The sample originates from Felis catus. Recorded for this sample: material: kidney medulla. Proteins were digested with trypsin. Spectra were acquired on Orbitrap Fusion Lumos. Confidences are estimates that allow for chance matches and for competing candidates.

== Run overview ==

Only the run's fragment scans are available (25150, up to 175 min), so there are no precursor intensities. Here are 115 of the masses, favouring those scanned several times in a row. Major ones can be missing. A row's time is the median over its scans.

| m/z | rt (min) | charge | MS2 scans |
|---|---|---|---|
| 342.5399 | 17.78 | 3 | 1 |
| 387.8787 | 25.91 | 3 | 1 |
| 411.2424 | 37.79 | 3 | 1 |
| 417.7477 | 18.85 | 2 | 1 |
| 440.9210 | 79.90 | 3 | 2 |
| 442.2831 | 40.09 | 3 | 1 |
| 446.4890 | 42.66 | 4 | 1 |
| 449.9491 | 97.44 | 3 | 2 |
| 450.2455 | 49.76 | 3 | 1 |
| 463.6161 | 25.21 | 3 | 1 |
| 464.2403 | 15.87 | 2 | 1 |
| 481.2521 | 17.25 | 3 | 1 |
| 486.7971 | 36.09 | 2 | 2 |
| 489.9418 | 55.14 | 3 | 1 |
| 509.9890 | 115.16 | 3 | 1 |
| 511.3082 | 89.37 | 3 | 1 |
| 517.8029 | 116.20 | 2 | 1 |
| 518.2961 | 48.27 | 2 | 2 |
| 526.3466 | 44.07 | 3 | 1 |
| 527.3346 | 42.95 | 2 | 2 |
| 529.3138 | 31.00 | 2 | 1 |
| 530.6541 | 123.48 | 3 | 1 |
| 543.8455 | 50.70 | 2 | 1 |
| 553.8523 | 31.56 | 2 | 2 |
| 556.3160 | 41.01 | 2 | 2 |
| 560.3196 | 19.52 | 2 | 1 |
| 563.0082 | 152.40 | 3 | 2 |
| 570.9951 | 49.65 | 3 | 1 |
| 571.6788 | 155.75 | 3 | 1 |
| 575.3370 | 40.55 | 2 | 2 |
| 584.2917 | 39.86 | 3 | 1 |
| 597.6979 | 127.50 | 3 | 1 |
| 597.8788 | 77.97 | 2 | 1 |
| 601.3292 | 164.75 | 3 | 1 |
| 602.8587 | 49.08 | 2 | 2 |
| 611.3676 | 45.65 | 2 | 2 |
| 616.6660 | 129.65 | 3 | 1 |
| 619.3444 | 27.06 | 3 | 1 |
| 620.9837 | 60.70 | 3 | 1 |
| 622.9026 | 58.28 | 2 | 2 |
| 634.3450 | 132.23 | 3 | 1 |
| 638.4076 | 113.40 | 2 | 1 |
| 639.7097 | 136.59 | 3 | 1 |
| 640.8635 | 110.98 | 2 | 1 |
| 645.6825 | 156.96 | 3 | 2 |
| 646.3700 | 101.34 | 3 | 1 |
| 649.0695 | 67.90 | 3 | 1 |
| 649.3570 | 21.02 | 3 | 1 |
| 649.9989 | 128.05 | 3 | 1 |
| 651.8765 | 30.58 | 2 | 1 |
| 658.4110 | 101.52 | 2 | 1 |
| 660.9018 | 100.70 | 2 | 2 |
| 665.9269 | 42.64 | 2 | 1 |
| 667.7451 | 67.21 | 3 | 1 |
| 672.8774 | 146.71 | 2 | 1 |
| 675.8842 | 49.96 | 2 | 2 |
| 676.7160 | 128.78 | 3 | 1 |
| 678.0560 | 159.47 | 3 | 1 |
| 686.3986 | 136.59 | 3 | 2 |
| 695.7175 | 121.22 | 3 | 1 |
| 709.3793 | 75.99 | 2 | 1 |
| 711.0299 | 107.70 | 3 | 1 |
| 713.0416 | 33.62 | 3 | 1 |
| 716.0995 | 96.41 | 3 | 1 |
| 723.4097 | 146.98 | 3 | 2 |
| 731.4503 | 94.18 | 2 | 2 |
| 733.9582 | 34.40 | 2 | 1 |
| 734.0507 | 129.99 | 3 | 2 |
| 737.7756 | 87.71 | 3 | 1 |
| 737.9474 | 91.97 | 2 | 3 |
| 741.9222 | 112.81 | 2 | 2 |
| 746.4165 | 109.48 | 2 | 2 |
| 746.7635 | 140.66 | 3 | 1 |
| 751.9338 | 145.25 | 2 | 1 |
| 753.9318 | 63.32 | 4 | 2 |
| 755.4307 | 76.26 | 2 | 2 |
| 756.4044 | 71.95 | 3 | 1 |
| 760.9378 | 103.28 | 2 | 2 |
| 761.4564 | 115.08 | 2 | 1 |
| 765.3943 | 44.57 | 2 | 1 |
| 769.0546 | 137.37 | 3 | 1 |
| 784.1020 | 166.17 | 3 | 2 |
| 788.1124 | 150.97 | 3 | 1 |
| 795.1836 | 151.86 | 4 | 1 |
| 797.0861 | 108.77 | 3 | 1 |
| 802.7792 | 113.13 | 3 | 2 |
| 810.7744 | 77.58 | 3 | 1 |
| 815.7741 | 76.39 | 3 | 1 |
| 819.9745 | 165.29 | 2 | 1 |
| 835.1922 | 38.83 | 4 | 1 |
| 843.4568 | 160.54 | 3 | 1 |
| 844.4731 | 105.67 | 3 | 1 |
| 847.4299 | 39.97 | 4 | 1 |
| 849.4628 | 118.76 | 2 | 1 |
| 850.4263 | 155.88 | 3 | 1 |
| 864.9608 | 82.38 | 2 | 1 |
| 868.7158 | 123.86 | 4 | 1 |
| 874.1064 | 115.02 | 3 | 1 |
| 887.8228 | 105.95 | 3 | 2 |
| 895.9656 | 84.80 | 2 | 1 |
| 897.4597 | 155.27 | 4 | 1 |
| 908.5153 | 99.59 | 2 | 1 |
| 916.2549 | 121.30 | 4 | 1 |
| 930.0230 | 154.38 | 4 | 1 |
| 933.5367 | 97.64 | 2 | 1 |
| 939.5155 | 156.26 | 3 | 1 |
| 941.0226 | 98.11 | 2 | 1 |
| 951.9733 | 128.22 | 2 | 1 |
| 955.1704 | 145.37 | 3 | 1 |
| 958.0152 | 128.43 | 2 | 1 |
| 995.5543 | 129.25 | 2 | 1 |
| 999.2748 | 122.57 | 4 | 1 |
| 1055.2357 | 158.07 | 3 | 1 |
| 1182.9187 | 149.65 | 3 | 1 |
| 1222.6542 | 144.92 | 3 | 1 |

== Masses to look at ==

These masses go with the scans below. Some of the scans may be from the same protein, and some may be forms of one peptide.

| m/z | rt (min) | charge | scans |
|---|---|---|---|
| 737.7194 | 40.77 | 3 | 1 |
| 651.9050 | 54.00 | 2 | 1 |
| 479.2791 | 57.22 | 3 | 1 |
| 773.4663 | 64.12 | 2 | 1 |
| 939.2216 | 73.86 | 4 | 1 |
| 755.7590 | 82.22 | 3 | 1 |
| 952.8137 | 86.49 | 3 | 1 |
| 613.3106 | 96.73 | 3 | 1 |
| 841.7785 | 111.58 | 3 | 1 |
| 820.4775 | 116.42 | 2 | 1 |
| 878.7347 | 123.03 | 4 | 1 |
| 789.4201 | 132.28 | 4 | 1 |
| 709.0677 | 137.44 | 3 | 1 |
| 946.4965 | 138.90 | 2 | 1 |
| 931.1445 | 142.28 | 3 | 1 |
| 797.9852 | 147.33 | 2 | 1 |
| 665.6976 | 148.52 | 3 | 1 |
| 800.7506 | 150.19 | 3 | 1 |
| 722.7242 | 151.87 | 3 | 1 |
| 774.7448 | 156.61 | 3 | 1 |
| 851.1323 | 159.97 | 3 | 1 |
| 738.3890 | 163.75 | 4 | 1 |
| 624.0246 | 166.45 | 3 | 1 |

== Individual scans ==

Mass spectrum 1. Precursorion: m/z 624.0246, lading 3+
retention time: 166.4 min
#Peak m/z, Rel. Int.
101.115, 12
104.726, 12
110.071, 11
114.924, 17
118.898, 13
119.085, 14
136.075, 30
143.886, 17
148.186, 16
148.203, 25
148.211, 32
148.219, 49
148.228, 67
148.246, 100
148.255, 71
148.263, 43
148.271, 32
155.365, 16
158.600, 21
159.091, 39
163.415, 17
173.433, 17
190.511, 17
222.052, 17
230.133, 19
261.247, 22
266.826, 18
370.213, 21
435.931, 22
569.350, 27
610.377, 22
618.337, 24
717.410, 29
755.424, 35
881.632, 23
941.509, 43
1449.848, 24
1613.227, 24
Peak assignments:
b5 941.509
immonium W 159.091
b4 755.424
y6 717.410
b3 569.350
y5 618.337
Top hit: [TMT6plex]-LPEWWLVVIGC[Carbamidomethyl]IR
Match confidence: 0.90
Close rivals: -
From: medium-chain acyl-CoA ligase (ACSM1, A0ABI7Z394)

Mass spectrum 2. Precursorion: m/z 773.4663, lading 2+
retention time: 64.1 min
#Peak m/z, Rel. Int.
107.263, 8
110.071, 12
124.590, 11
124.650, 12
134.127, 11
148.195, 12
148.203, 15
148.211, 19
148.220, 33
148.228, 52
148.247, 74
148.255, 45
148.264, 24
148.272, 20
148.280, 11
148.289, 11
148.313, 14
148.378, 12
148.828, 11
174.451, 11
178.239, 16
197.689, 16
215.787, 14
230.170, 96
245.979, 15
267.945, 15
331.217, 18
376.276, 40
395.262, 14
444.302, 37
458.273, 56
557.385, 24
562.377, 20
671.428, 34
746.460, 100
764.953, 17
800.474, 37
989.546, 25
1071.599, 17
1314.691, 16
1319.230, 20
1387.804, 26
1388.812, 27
Peak assignments:
y5 746.460
whole tag 230.170
y1 376.276
b5 800.474
b2 444.302
b4 671.428
y7 989.546
b3 557.385
y3 562.377
b1 331.217
parent-NH3²⁺ 764.953
Top hit: [TMT6plex]-TLLNEPSSVK[TMT6plex]
Match confidence: 0.99
Close rivals: -
From: Prominin 2 (PROM2, A0ABI7XZV1)

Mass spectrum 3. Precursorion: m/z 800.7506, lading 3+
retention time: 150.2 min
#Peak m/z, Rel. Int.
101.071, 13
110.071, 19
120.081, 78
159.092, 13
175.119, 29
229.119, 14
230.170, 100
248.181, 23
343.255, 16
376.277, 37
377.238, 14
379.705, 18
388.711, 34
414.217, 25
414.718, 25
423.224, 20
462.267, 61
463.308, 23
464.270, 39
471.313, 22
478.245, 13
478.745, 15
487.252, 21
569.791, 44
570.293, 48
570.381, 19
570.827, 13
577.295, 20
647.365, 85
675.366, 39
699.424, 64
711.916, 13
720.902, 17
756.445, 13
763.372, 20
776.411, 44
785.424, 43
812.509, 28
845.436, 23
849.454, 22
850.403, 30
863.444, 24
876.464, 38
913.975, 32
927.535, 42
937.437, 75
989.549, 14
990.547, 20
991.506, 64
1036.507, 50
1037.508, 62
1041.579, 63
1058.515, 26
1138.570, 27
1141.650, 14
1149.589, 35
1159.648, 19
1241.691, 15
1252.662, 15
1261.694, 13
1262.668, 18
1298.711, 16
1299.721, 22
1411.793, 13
Peak assignments:
whole tag 230.170
immonium F 120.081
y8 937.437
b7 991.506
y9 13C 1037.508
y4 462.267
y9 1036.507
b5 776.411
b4 675.366
b2 464.270
y10 1149.589
y7 850.403
y1 175.119
b8 1138.570
b6 863.444
b6-H2O 845.436
y6 763.372
y5 577.295
y11 1262.668
b1 377.238
immonium W 159.092
immonium Q 101.071
Top hit: [TMT6plex]-FSPNTSQFLLVSSWDTSVR
Match confidence: 0.99
Close rivals: -
From: BUB3 mitotic checkpoint protein (BUB3, A0ABI7X8U4)

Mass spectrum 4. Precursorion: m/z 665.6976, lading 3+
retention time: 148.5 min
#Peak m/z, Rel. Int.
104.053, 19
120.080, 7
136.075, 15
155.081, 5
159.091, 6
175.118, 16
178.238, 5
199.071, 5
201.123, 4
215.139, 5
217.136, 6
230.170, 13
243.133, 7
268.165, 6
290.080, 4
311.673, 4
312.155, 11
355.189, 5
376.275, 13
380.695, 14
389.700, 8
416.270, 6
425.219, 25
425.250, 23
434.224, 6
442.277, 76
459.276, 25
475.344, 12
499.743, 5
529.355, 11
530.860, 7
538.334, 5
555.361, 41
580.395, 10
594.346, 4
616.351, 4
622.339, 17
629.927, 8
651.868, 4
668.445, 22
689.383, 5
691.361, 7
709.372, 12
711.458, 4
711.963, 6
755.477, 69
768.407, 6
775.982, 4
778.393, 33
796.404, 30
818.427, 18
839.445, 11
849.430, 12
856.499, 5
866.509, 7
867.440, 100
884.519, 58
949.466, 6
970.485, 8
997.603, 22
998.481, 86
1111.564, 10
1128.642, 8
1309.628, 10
Peak assignments:
b6 867.440
b7 998.481
y4 442.277
y7 755.477
y8 884.519
y5 555.361
b5-H2O 778.393
b5 796.404
b2 459.276
y4-NH3 425.250
y6 668.445
y9 997.603
immonium M 104.053
b3 622.339
y1 175.118
immonium Y 136.075
whole tag 230.170
b6-H2O 849.430
b4 709.372
a6 839.445
b10-H2O 1309.628
b8 1111.564
y10 1128.642
a7 970.485
y8-H2O 866.509
int(LE) 243.133
b4-H2O 691.361
int(LPG) 268.165
a5 768.407
y5-NH3 538.334
int(PG) 155.081
int(LE-CO) 215.139
a3 594.346
int(SL) 201.123
Top hit: [TMT6plex]-TQYSSAMLESLLPGIR
Match confidence: 0.99
Close rivals: -
From: Aminopeptidase (NPEPPS, A0ABI7XWW4)

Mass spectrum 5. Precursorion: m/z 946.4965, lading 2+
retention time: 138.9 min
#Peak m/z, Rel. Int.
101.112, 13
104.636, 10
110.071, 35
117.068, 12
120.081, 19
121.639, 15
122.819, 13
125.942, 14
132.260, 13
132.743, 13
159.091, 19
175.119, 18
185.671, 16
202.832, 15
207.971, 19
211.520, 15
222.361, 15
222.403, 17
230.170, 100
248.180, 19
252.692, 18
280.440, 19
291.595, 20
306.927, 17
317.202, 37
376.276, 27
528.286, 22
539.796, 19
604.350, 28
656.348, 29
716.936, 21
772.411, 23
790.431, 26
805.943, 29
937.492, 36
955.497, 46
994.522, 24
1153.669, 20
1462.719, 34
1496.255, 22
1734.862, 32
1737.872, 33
Peak assignments:
whole tag 230.170
y10 955.497
b1 317.202
b6 937.492
y14 1462.719
y7 656.348
b4 604.350
b5 790.431
b7 994.522
b5-H2O 772.411
y6 528.286
immonium F 120.081
immonium W 159.091
y1 175.119
Top hit: [TMT6plex]-SLSSWFGLEQPAAGGR
Match confidence: 0.99
Close rivals: -
From: BSD domain-containing protein (SYAP1, A0ABI7W1V5)

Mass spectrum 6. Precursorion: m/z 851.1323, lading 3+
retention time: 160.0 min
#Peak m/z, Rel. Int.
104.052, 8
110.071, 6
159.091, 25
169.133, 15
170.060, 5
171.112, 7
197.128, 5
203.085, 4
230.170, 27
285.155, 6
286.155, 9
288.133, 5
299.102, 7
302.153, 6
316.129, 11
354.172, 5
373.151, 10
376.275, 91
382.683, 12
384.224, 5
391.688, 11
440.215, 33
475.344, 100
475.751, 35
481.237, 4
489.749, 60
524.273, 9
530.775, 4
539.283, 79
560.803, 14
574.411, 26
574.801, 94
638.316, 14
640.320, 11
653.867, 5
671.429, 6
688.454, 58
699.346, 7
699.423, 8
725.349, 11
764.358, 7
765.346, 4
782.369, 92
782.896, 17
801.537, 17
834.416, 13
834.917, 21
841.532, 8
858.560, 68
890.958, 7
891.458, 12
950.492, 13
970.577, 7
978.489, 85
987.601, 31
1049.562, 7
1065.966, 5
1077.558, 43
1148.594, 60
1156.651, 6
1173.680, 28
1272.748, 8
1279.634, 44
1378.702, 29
Peak assignments:
y2 475.344
b5 782.369
y1 376.275
b7 978.489
y6 858.560
b9 1148.594
y4 688.454
b10 1279.634
b8 1077.558
y7 987.601
b11 1378.702
y8 1173.680
whole tag 230.170
y3 574.411
immonium W 159.091
y5 801.537
int(PV-CO) 169.133
b3 638.316
a7 950.492
b4 725.349
int(WE) 316.129
int(WEG) 373.151
int(VW) 286.155
b2 524.273
immonium M 104.052
y9 1272.748
y6-NH3 841.532
a8 1049.562
y7-NH3 970.577
int(VA) 171.112
b5-H2O 764.358
int(GLN) 285.155
int(VAM) 302.153
y8-NH3 1156.651
y4-NH3 671.429
int(PV) 197.128
int(WE-CO) 288.133
int(GLNV) 384.224
int(AM) 203.085
b5-NH3 765.346
Top hit: [TMT6plex]-YMNSGPVVAMVWEGLNVVK[TMT6plex]
Match confidence: 0.99
Close rivals: -
From: Nucleoside diphosphate kinase (NME2, A0ABI7Y4P9)

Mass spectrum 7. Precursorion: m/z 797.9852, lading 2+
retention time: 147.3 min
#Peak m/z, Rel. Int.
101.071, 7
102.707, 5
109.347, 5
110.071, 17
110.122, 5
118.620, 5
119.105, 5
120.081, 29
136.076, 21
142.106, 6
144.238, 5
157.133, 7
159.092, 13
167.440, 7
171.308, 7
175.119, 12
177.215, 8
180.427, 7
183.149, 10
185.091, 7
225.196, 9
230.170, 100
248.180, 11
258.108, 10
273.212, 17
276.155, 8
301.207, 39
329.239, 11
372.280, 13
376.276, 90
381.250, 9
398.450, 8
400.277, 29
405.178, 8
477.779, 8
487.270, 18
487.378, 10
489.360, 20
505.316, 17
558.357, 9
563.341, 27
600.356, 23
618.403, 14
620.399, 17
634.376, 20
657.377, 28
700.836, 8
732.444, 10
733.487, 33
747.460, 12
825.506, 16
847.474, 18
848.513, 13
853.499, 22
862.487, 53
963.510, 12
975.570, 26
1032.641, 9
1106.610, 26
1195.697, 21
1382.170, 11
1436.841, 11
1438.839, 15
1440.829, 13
Peak assignments:
whole tag 230.170
y1 376.276
b6 862.487
b1 301.207
y4 733.487
b2 400.277
b3 563.341
b7 975.570
b8 1106.610
y8 1195.697
immonium Y 136.076
b4 634.376
y2 489.360
a1 273.212
y3 620.399
a2 372.280
y5 848.513
b5 747.460
y7 1032.641
Top hit: [TMT6plex]-AVYAIDLMLK[TMT6plex]
Match confidence: 0.99
Close rivals: -
From: Tubulin--tyrosine ligase-like protein 12 SET-like domain-containing protein (TTLL12, A0ABI7ZRJ5)

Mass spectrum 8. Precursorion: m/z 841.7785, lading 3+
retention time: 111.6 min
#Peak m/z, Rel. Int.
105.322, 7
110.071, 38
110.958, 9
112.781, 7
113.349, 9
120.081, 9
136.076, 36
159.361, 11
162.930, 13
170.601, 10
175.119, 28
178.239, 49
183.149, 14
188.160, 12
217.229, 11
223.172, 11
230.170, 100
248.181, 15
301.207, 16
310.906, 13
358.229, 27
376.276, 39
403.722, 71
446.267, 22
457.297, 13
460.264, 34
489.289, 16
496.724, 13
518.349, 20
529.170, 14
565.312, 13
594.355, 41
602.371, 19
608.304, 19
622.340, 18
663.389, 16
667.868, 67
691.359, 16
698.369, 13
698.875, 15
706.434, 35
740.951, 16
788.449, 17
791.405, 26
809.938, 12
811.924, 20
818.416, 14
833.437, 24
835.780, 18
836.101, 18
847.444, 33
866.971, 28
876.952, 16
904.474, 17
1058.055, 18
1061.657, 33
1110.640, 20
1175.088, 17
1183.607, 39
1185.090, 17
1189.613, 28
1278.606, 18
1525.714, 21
Peak assignments:
whole tag 230.170
y10²⁺ 667.868
b10 1189.613
y1 175.119
b13²⁺ 866.971
b1 358.229
y7 791.405
b6 833.437
parent-H2O³⁺ 835.780
b17²⁺ 1058.055
parent-NH3³⁺ 836.101
b7 904.474
b4 691.359
y5 565.312
immonium F 120.081
Top hit: [TMT6plex]-QEGFAAALGDGK[TMT6plex]EPEGVFSR
Match confidence: 0.90
Close rivals: -
From: Mitochondrial ribosomal protein L20 (A0ABI7YH77)

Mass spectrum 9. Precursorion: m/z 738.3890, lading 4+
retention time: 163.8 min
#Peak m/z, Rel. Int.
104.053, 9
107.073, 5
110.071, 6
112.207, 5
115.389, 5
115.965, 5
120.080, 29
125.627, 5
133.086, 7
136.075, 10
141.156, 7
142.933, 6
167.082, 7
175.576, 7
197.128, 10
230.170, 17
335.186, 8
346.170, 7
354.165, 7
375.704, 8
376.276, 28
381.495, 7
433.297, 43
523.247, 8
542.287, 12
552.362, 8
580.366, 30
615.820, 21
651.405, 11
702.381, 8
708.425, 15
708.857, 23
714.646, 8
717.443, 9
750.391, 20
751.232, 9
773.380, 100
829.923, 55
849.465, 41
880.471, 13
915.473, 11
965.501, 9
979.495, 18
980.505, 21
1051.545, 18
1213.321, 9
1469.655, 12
Peak assignments:
b10²⁺ 773.380
b11²⁺ 829.923
y2 433.297
y3 580.366
immonium F 120.080
y1 376.276
b9²⁺ 708.857
b8²⁺ 615.820
b14²⁺ 979.495
whole tag 230.170
y5 708.425
y7 880.471
b7²⁺ 542.287
y4 651.405
Top hit: [TMT6plex]-RDLNPEEFWEIIGELGDGAFGK[TMT6plex]
Match confidence: 0.99
Close rivals: -
From: non-specific serine/threonine protein kinase (SLK, A0ABI7VZE5)

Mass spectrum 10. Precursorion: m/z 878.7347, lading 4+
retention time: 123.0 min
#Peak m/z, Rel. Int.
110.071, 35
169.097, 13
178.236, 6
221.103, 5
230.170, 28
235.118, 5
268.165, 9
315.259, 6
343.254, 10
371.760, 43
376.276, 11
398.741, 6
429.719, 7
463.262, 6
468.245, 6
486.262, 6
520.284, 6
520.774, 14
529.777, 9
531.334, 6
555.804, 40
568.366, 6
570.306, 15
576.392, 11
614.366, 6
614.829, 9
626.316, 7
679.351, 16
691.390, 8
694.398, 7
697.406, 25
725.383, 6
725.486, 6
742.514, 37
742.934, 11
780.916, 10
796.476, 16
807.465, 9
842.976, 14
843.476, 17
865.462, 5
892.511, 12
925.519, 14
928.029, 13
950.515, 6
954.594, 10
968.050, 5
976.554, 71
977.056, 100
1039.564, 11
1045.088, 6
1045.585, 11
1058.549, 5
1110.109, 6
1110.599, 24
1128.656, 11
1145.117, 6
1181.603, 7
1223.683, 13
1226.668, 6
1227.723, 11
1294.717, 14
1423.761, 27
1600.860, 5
Peak assignments:
y17²⁺ 13C 977.056
y17²⁺ 976.554
y4²⁺ 371.760
y4 742.514
immonium H 110.071
whole tag 230.170
b12 1423.761
b5 697.406
b9 1110.599
y14²⁺ 13C 843.476
b6 796.476
b11 1294.717
y14²⁺ 842.976
b7 925.519
b10 1223.683
int(PA) 169.097
y16²⁺ 928.029
y15²⁺ 892.511
y1 376.276
y12²⁺ 742.934
y18²⁺ 13C 1045.585
y9 1227.723
y8 1128.656
b8 1039.564
b1 343.254
b13²⁺ 780.916
y6 954.594
int(PAV) 268.165
int(PAVAE) 468.245
b4 568.366
y9²⁺ 614.366
y4-NH3 725.486
a1 315.259
y18²⁺ 1045.088
y20²⁺ 1145.117
int(HP) 235.118
Top hit: [TMT6plex]-IGPAEVENALAEHPAVAESAVVSSPDPIRK[TMT6plex]
Match confidence: 0.99
Close rivals: -
From: medium-chain acyl-CoA ligase (ACSM1, A0ABI7Z394)

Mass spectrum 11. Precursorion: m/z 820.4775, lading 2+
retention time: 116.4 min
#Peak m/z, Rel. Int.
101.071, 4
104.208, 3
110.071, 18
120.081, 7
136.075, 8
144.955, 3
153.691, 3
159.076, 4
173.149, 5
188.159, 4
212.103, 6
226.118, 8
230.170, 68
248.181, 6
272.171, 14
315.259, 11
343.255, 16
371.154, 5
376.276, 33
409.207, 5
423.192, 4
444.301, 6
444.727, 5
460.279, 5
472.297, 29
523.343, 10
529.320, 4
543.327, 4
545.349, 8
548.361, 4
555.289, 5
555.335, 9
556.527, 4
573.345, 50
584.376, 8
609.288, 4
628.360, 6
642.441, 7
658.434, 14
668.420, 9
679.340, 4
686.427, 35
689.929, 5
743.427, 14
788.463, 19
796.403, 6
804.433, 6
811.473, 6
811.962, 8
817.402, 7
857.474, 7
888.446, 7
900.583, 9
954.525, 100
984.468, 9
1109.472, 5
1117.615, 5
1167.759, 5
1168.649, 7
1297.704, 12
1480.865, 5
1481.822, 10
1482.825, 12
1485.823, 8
Peak assignments:
y6 954.525
whole tag 230.170
b3 573.345
b4 686.427
y1 376.276
b2 472.297
b1 343.255
y4 743.427
a4 658.434
y9 1297.704
a1 315.259
y2 523.343
b4-H2O 668.420
b3-H2O 555.335
a3 545.349
immonium Y 136.075
parent-NH3²⁺ 811.962
y8 1168.649
y5 857.474
immonium F 120.081
int(PN) 212.103
parent-H2O²⁺ 811.473
a2 444.301
b8 1117.615
Top hit: [TMT6plex]-IETIPNGYFK[TMT6plex]
Match confidence: 0.99
Close rivals: -
From: LRRNT domain-containing protein (PRELP, A0ABI7XYS0)

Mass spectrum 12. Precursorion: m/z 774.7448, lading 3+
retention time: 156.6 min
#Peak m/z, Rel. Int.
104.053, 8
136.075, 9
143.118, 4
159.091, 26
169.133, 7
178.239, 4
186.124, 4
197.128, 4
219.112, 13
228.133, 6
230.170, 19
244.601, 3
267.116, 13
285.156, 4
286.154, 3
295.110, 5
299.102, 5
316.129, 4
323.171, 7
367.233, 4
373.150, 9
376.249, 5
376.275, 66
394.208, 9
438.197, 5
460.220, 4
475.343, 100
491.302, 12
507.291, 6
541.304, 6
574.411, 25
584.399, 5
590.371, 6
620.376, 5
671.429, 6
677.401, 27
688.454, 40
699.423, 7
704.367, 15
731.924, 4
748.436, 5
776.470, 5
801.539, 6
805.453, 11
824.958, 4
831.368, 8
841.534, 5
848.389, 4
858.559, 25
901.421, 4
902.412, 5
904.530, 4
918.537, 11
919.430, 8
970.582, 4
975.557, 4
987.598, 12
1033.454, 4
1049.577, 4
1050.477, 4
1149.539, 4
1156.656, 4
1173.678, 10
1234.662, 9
Relative to scan 6, the neutral mass is about 229.16 Da lighter. Shared peaks include scan 6's y1, y2, y3, y4, y5, y6, y7 and y8. Shifted by that mass: scan 6's b2 to 295.110, b8 to 848.389, b9 to 919.430, b10 to 1050.477, b11 to 1149.539.
Peak assignments:
y2 475.343
y1 376.275
y4 688.454
immonium W 159.091
y6 858.559
y3 574.411
whole tag 230.170
a2 267.116
y7 987.598
y8 1173.678
immonium Y 136.075
int(WEG) 373.150
b9 919.430
immonium M 104.053
b8-NH3 831.368
int(PV-CO) 169.133
y5 801.539
int(LN) 228.133
y4-NH3 671.429
b2 295.110
b9-NH3 902.412
y6-NH3 841.534
b9-H2O 901.421
y7-NH3 970.582
b10-NH3 1033.454
y8-NH3 1156.656
int(PV) 197.128
int(PVVA) 367.233
b11 1149.539
b8 848.389
int(GLN) 285.156
int(WE) 316.129
b10 1050.477
int(VW) 286.154
Top hit: YMNSGPVVAMVWEGLNVVK[TMT6plex]
Match confidence: 0.99
Close rivals: -
From: Nucleoside diphosphate kinase (NME2, A0ABI7Y4P9)

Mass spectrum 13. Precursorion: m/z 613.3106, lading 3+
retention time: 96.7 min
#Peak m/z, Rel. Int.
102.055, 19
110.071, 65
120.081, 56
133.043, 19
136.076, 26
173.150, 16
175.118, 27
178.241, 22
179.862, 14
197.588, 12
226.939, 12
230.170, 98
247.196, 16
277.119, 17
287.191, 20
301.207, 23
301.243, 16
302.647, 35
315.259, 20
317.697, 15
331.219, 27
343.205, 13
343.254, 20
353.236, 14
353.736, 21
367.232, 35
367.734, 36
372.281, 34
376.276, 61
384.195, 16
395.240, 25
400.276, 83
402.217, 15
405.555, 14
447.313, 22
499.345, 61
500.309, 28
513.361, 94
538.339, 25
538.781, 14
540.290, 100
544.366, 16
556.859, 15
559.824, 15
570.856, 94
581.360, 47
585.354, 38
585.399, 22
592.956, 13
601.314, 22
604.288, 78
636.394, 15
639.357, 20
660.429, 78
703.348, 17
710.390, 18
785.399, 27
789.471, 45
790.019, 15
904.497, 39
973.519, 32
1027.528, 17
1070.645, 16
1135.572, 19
Peak assignments:
y5-CH4SO 540.290
whole tag 230.170
b3 513.361
b2 400.276
y5 604.288
b4 660.429
immonium F 120.081
b5 789.471
b6 904.497
y5²⁺ 302.647
a2 372.281
y1 175.118
b1 301.207
y6-CH4SO 639.357
immonium C(cam) 133.043
immonium E 102.055
b8 1135.572
y7-CH4SO 710.390
y6 703.348
Top hit: [TMT6plex]-AVIFEDC[Carbamidomethyl]AVPM[Oxidation]ANR
Match confidence: 0.99
Close rivals: -
From: Acyl-CoA dehydrogenase family member 8 (ACAD8, A0ABI7XAX1)

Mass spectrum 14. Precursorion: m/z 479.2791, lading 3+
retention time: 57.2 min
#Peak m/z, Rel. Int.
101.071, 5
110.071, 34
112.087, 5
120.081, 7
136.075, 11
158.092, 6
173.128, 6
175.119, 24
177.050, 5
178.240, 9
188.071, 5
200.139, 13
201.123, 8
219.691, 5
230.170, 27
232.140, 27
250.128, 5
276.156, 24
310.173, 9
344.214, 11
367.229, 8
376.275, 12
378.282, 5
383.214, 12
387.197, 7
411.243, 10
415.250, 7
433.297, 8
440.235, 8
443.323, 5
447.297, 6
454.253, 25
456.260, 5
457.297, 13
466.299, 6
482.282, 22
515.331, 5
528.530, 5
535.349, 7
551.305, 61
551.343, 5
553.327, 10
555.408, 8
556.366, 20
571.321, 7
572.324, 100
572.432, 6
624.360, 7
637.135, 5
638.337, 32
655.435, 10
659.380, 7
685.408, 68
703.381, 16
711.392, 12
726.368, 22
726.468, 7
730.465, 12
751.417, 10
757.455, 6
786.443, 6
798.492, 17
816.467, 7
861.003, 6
Peak assignments:
b3 572.324
b4 685.408
y5 551.305
immonium H 110.071
y6 638.337
whole tag 230.170
y4 454.253
y5²⁺ 276.156
y1 175.119
b5 798.492
b2 457.297
y3 383.214
b1 344.214
y7 751.417
int(LS) 201.123
y1-NH3 158.092
int(LS-CO) 173.128
immonium R-NH3 112.087
Top hit: [TMT6plex]-NLDLLSPAAHR
Match confidence: 0.99
Close rivals: -
From: Prominin 2 (PROM2, A0ABI7XZV1)

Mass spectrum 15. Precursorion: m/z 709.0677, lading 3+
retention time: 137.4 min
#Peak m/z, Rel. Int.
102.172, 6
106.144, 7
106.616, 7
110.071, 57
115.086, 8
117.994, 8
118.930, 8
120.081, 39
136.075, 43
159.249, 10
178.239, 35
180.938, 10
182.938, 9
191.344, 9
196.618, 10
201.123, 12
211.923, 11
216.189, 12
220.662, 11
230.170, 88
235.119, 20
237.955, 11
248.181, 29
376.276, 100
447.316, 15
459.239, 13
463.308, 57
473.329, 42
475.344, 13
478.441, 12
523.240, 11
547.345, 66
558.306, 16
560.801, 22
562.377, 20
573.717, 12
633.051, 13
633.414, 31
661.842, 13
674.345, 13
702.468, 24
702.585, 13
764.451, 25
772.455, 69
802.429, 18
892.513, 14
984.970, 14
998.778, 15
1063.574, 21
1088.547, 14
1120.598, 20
Peak assignments:
y1 376.276
whole tag 230.170
b5 772.455
b3 547.345
y2 463.308
immonium Y 136.075
immonium F 120.081
y4 633.414
y5 764.451
b7 1063.574
y3 562.377
b8 1120.598
y6 892.513
Top hit: [TMT6plex]-GFLPQYQGLQMAVSK[TMT6plex]
Match confidence: 0.99
Close rivals: -
From: Protein amnionless (AMN, A0ABI7X4M4)

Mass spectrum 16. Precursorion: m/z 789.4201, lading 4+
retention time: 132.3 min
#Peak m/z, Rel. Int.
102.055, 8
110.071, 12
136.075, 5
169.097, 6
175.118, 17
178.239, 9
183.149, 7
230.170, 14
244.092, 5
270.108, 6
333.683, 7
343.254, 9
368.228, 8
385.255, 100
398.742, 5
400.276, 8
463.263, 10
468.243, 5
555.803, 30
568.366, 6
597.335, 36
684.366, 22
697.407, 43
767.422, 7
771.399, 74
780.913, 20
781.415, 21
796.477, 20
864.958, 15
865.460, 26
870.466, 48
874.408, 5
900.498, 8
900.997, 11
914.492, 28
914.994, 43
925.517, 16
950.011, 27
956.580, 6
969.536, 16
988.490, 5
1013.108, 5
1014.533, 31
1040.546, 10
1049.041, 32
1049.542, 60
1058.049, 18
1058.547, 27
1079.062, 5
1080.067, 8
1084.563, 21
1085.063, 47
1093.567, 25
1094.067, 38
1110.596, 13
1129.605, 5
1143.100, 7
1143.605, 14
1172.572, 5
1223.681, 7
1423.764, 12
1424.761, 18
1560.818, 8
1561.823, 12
Relative to scan 10, this peptide measures about 357.26 Da lighter. The peaks in common include that scan's b4, b5, b6, b7, b9, b10, b12 and b13²⁺. Moved by the same mass: that scan's y4 to 385.255 (y3 here), y6 to 597.335 (y5 here), y8 to 771.399 (y7 here), y9 to 870.466 (y8 here).
Peak assignments:
y3 385.255
y7 771.399
b19-NH3²⁺ 1049.542
y8 870.466
b20-NH3²⁺ 1085.063
b16²⁺ 13C 914.994
b5 697.407
b20²⁺ 13C 1094.067
y5 597.335
b19-H2O²⁺ 1049.041
b18²⁺ 1014.533
b16²⁺ 914.492
b17²⁺ 950.011
y21²⁺ 1058.547
b15²⁺ 13C 865.460
b20²⁺ 1093.567
y6 684.366
b20-H2O²⁺ 1084.563
b13²⁺ 13C 781.415
b6 796.477
b13²⁺ 780.913
b19²⁺ 1058.049
b12 13C 1424.761
y1 175.118
y9 969.536
b7 925.517
b15²⁺ 864.958
b21²⁺ 13C 1143.605
whole tag 230.170
b9 1110.596
b12 1423.764
immonium H 110.071
b13 13C 1561.823
b1 343.254
b13 1560.818
y3-NH3 368.228
b2 400.276
immonium E 102.055
y6-H2O²⁺ 333.683
b10 1223.681
b21²⁺ 1143.100
b4 568.366
int(PA) 169.097
int(PAVAE) 468.243
int(EN) 244.092
Top hit: [TMT6plex]-IGPAEVENALAEHPAVAESAVVSSPDPIR
Match confidence: 0.99
Close rivals: -
From: medium-chain acyl-CoA ligase (ACSM1, A0ABI7Z394)

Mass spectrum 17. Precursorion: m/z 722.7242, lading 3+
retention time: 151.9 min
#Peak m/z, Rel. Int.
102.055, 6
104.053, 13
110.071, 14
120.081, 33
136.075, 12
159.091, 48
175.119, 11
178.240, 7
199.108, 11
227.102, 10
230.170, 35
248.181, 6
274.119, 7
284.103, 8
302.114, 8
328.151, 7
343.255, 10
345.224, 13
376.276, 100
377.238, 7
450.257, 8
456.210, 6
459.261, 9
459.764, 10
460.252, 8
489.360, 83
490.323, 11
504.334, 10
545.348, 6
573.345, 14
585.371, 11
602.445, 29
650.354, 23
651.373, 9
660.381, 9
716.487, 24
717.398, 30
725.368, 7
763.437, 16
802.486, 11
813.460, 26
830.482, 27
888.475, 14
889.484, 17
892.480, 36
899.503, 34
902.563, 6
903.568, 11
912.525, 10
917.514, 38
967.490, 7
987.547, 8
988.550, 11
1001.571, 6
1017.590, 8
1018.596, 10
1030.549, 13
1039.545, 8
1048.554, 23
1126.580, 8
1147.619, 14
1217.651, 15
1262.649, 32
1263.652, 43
Peak assignments:
b5 892.480
whole tag 230.170
immonium F 120.081
y7 813.460
b3 650.354
b4 763.437
y5 585.371
y1 175.119
b2 490.323
y8 912.525
b7 1126.580
b6 1039.545
b1 377.238
immonium E 102.055
Top hit: [TMT6plex]-FLC[Carbamidomethyl]LEFSQVNNPLISR
Match confidence: 0.99
Close rivals: -
From: 2-methoxy-6-polyprenyl-1,4-benzoquinol methylase, mitochondrial (COQ5, A0ABI8A2C8)

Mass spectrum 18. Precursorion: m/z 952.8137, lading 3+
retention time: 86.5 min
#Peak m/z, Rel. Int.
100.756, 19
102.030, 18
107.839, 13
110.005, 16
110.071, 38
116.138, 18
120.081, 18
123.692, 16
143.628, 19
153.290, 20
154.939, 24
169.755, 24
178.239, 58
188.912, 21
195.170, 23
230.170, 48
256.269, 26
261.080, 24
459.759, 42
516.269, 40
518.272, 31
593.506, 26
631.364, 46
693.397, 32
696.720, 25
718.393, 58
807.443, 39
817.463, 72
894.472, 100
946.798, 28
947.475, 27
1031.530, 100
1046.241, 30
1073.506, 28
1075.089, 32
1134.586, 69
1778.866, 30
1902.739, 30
Peak assignments:
y6 894.472
y7 1031.530
b6 817.463
b9 1134.586
b5 718.393
whole tag 230.170
b4 631.364
y7²⁺ 516.269
y5 807.443
immonium H 110.071
y4 693.397
b3 518.272
b18-H2O²⁺ 1073.506
immonium F 120.081
Top hit: [TMT6plex]-SSNLSVTTDFSESLQHSNTESK[TMT6plex]
Match confidence: 0.90
Close rivals: -
From: LIM domain 7 (LMO7, A0ABI7W0H4)

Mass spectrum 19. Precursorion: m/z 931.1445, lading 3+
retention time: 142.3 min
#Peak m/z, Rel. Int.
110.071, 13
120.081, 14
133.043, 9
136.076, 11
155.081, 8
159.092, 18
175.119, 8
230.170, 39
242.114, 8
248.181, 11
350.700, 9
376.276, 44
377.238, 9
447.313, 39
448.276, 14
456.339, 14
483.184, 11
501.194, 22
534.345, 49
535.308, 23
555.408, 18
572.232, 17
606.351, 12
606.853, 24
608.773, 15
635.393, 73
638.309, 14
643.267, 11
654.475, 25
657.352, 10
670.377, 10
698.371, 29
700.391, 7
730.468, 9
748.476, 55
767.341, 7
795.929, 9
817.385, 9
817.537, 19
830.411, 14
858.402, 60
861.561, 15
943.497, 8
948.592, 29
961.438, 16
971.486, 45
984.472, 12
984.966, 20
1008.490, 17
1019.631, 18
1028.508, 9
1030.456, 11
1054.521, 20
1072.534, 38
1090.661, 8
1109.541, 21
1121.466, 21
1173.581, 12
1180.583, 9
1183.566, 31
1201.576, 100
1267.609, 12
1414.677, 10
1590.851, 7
Peak assignments:
b8 1201.576
y4 635.393
b5 858.402
y5 748.476
y3 534.345
b6 971.486
y1 376.276
y2 447.313
whole tag 230.170
b7 1072.534
b8-H2O 1183.566
y7 948.592
b4 698.371
b3 535.308
int(PGSGSD) 501.194
b7-H2O 1054.521
y8 1019.631
y6 861.561
a5 830.411
immonium F 120.081
b2 448.276
a8 1173.581
immonium Y 136.076
a4 670.377
y15²⁺ 795.929
immonium C(cam) 133.043
y5-H2O 730.468
b1 377.238
y9 1090.661
int(PGS) 242.114
int(PG) 155.081
a6 943.497
y15 1590.851
Top hit: [TMT6plex]-FASYC[Carbamidomethyl]LTEPGSGSDAASLLTSAK[TMT6plex]
Match confidence: 0.99
Close rivals: -
From: Acyl-CoA dehydrogenase family member 8 (ACAD8, A0ABI7XAX1)

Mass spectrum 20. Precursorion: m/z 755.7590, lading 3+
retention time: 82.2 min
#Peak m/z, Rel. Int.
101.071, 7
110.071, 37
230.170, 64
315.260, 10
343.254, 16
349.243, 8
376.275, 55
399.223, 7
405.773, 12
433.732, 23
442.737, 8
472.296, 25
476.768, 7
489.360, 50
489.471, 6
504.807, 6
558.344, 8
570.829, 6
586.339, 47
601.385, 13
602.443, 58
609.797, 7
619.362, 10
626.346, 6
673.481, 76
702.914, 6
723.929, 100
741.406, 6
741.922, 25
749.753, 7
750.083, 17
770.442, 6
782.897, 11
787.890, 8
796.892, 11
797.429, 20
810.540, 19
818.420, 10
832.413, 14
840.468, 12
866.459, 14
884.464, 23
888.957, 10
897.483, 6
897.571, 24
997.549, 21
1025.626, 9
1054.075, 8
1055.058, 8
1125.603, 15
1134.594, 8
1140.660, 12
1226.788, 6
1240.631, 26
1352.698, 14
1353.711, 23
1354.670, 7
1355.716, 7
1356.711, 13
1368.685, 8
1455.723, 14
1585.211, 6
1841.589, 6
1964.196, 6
Peak assignments:
y4 673.481
whole tag 230.170
y3 602.443
y1 376.275
y2 489.360
b3 586.339
immonium H 110.071
b9 1240.631
b2 472.296
y6 897.571
b6 884.464
b7 997.549
b5 797.429
y5 810.540
parent-NH3³⁺ 750.083
b1 343.254
b8 1125.603
b13²⁺ 832.413
b11 1455.723
b6-H2O 866.459
y8 1140.660
y13²⁺ 840.468
y5²⁺ 405.773
b12²⁺ 796.892
a1 315.260
b14²⁺ 888.957
y7 1025.626
b10 1368.685
b12-H2O²⁺ 787.890
a3 558.344
parent-H2O³⁺ 749.753
immonium Q 101.071
y7-NH3²⁺ 504.807
y9-NH3²⁺ 626.346
y14²⁺ 897.483
y8²⁺ 570.829
Top hit: [TMT6plex]-IENPNSLQDQSHALLK[TMT6plex]
Match confidence: 0.99
Close rivals: -
From: Ankyrin 2 (ANK2, A0ABI7YAW4)

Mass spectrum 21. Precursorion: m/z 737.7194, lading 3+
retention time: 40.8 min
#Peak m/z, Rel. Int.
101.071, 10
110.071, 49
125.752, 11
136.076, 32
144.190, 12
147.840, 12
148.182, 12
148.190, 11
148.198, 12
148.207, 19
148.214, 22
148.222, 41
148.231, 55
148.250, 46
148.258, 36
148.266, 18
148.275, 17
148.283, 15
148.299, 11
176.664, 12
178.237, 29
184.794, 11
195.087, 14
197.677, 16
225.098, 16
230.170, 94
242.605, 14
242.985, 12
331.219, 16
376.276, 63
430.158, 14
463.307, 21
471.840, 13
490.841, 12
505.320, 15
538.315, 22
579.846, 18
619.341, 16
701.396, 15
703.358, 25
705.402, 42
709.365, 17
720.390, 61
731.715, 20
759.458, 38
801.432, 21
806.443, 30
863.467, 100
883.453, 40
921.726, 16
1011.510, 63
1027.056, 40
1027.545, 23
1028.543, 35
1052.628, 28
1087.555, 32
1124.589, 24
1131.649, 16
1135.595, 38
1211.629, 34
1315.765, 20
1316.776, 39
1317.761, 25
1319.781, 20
Peak assignments:
y6 863.467
whole tag 230.170
y1 376.276
b6 1011.510
b4 720.390
immonium H 110.071
y4 705.402
b5 883.453
b8 1211.629
y8 1087.555
immonium Y 136.076
y5 806.443
b10²⁺ 703.358
b7 1124.589
parent-H2O³⁺ 731.715
b3 619.341
y2 505.320
immonium Q 101.071
Top hit: [TMT6plex]-FNQTYQLSHGTAEEK[TMT6plex]
Match confidence: 0.99
Close rivals: -
From: Tubulin--tyrosine ligase-like protein 12 SET-like domain-containing protein (TTLL12, A0ABI7ZRJ5)

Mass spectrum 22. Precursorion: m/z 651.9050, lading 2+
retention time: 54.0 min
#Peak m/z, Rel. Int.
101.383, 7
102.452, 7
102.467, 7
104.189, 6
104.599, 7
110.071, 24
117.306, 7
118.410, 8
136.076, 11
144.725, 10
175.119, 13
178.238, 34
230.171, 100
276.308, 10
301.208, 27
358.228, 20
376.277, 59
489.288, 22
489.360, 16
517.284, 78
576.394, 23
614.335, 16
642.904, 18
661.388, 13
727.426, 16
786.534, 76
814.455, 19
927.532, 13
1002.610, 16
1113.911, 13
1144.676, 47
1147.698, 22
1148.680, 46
Peak assignments:
whole tag 230.171
b3 517.284
y5 786.534
y1 376.277
b1 301.208
y3 576.394
a3 489.288
b6 814.455
parent-H2O²⁺ 642.904
b4 614.335
b5 727.426
y2 489.360
y7 1002.610
b7 927.532
Top hit: [TMT6plex]-ASEPISLK[TMT6plex]
Match confidence: 0.99
Close rivals: -
From: LIM domain 7 (LMO7, A0ABI7W0H4)

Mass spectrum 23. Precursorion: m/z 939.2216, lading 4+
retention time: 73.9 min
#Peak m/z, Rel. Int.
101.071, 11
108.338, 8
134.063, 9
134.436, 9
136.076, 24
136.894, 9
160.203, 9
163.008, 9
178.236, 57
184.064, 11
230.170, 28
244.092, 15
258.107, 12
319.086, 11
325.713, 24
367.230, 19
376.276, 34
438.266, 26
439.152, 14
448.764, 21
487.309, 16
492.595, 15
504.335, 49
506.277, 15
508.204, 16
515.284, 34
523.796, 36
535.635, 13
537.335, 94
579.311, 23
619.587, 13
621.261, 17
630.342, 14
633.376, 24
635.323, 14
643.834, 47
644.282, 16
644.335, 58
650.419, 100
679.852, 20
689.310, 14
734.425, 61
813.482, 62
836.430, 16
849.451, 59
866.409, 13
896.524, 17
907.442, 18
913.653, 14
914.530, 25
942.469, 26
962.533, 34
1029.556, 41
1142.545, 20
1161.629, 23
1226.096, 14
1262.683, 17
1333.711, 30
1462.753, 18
Peak assignments:
b4 650.419
b3 537.335
b5 813.482
y4 734.425
y5 849.451
b9²⁺ 13C 644.335
y2 504.335
b9²⁺ 643.834
b7 1029.556
y1 376.276
b7²⁺ 515.284
y6 962.533
y10 1333.711
whole tag 230.170
b2 438.266
b6 914.530
immonium Y 136.076
y3 633.376
b4²⁺ 325.713
b8²⁺ 579.311
y8 1161.629
b6-H2O²⁺ 448.764
y19²⁺ 1142.545
b1 367.230
y11 1462.753
y9 1262.683
b6-H2O 896.524
int(PDAHEA) 621.261
int(YTDQ) 508.204
y2-NH3 487.309
b7-H2O²⁺ 506.277
int(DQ) 244.092
y21-NH3²⁺ 1226.096
b9-NH3²⁺ 635.323
int(QE) 258.107
immonium Q 101.071
Top hit: [TMT6plex]-HAVIYTDQEALGNETPDAHEATAQIDTEQK[TMT6plex]
Match confidence: 0.99
Close rivals: -
From: non-specific serine/threonine protein kinase (SLK, A0ABI7VZE5)

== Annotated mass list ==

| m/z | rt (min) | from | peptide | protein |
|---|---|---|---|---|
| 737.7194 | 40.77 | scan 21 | [TMT6plex]-FNQTYQLSHGTAEEK[TMT6plex] | TTLL12 |
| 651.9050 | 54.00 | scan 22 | [TMT6plex]-ASEPISLK[TMT6plex] | LMO7 |
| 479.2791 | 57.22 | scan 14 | [TMT6plex]-NLDLLSPAAHR | PROM2 |
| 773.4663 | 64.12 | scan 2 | [TMT6plex]-TLLNEPSSVK[TMT6plex] | PROM2 |
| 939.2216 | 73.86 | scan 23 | [TMT6plex]-HAVIYTDQEALGNETPDAHEATAQIDTEQK[TMT6plex] | SLK |
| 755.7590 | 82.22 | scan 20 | [TMT6plex]-IENPNSLQDQSHALLK[TMT6plex] | ANK2 |
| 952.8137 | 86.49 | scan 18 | [TMT6plex]-SSNLSVTTDFSESLQHSNTESK[TMT6plex] | LMO7 |
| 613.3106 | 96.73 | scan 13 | [TMT6plex]-AVIFEDC[Carbamidomethyl]AVPM[Oxidation]ANR | ACAD8 |
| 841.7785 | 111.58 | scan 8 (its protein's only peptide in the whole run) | [TMT6plex]-QEGFAAALGDGK[TMT6plex]EPEGVFSR | Mitochondrial ribosomal protein L20 (A0ABI7YH77) (rests on one peptide) |
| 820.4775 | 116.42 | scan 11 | [TMT6plex]-IETIPNGYFK[TMT6plex] | PRELP |
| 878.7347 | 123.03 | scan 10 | [TMT6plex]-IGPAEVENALAEHPAVAESAVVSSPDPIRK[TMT6plex] | ACSM1 |
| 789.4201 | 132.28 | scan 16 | [TMT6plex]-IGPAEVENALAEHPAVAESAVVSSPDPIR | ACSM1 |
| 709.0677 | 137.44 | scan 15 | [TMT6plex]-GFLPQYQGLQMAVSK[TMT6plex] | AMN |
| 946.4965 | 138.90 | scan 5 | [TMT6plex]-SLSSWFGLEQPAAGGR | SYAP1 |
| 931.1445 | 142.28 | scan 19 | [TMT6plex]-FASYC[Carbamidomethyl]LTEPGSGSDAASLLTSAK[TMT6plex] | ACAD8 |
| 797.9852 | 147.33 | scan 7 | [TMT6plex]-AVYAIDLMLK[TMT6plex] | TTLL12 |
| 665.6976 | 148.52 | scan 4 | [TMT6plex]-TQYSSAMLESLLPGIR | NPEPPS |
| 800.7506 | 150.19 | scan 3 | [TMT6plex]-FSPNTSQFLLVSSWDTSVR | BUB3 |
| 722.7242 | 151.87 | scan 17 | [TMT6plex]-FLC[Carbamidomethyl]LEFSQVNNPLISR | COQ5 |
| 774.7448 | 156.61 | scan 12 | YMNSGPVVAMVWEGLNVVK[TMT6plex] | NME2 |
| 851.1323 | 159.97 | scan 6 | [TMT6plex]-YMNSGPVVAMVWEGLNVVK[TMT6plex] | NME2 |
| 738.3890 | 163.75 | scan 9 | [TMT6plex]-RDLNPEEFWEIIGELGDGAFGK[TMT6plex] | SLK |
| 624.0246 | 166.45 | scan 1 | [TMT6plex]-LPEWWLVVIGC[Carbamidomethyl]IR | ACSM1 |

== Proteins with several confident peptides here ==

- Scans 1, 10 and 16: 3 peptides of medium-chain acyl-CoA ligase (ACSM1, A0ABI7Z394). These scans cover residues 121-133 and 479-508 of its 577 residues.
- Scans 2 and 14: 2 peptides of Prominin 2 (PROM2, A0ABI7XZV1). These scans cover residues 90-99 and 597-607 of its 837 residues.
- Scans 7 and 21: 2 peptides of Tubulin--tyrosine ligase-like protein 12 SET-like domain-containing protein (TTLL12, A0ABI7ZRJ5). These scans cover residues 174-188 and 580-589 of its 645 residues.
- Scans 9 and 23: 2 peptides of non-specific serine/threonine protein kinase (SLK, A0ABI7VZE5). These scans cover residues 26-47 and 659-688 of its 1241 residues.
- Scans 13 and 19: 2 peptides of Acyl-CoA dehydrogenase family member 8 (ACAD8, A0ABI7XAX1). These scans cover residues 155-177 and 245-258 of its 415 residues.
- Scans 18 and 22: 2 peptides of LIM domain 7 (LMO7, A0ABI7W0H4). These scans cover residues 1092-1113 and 1129-1136 of its 1633 residues.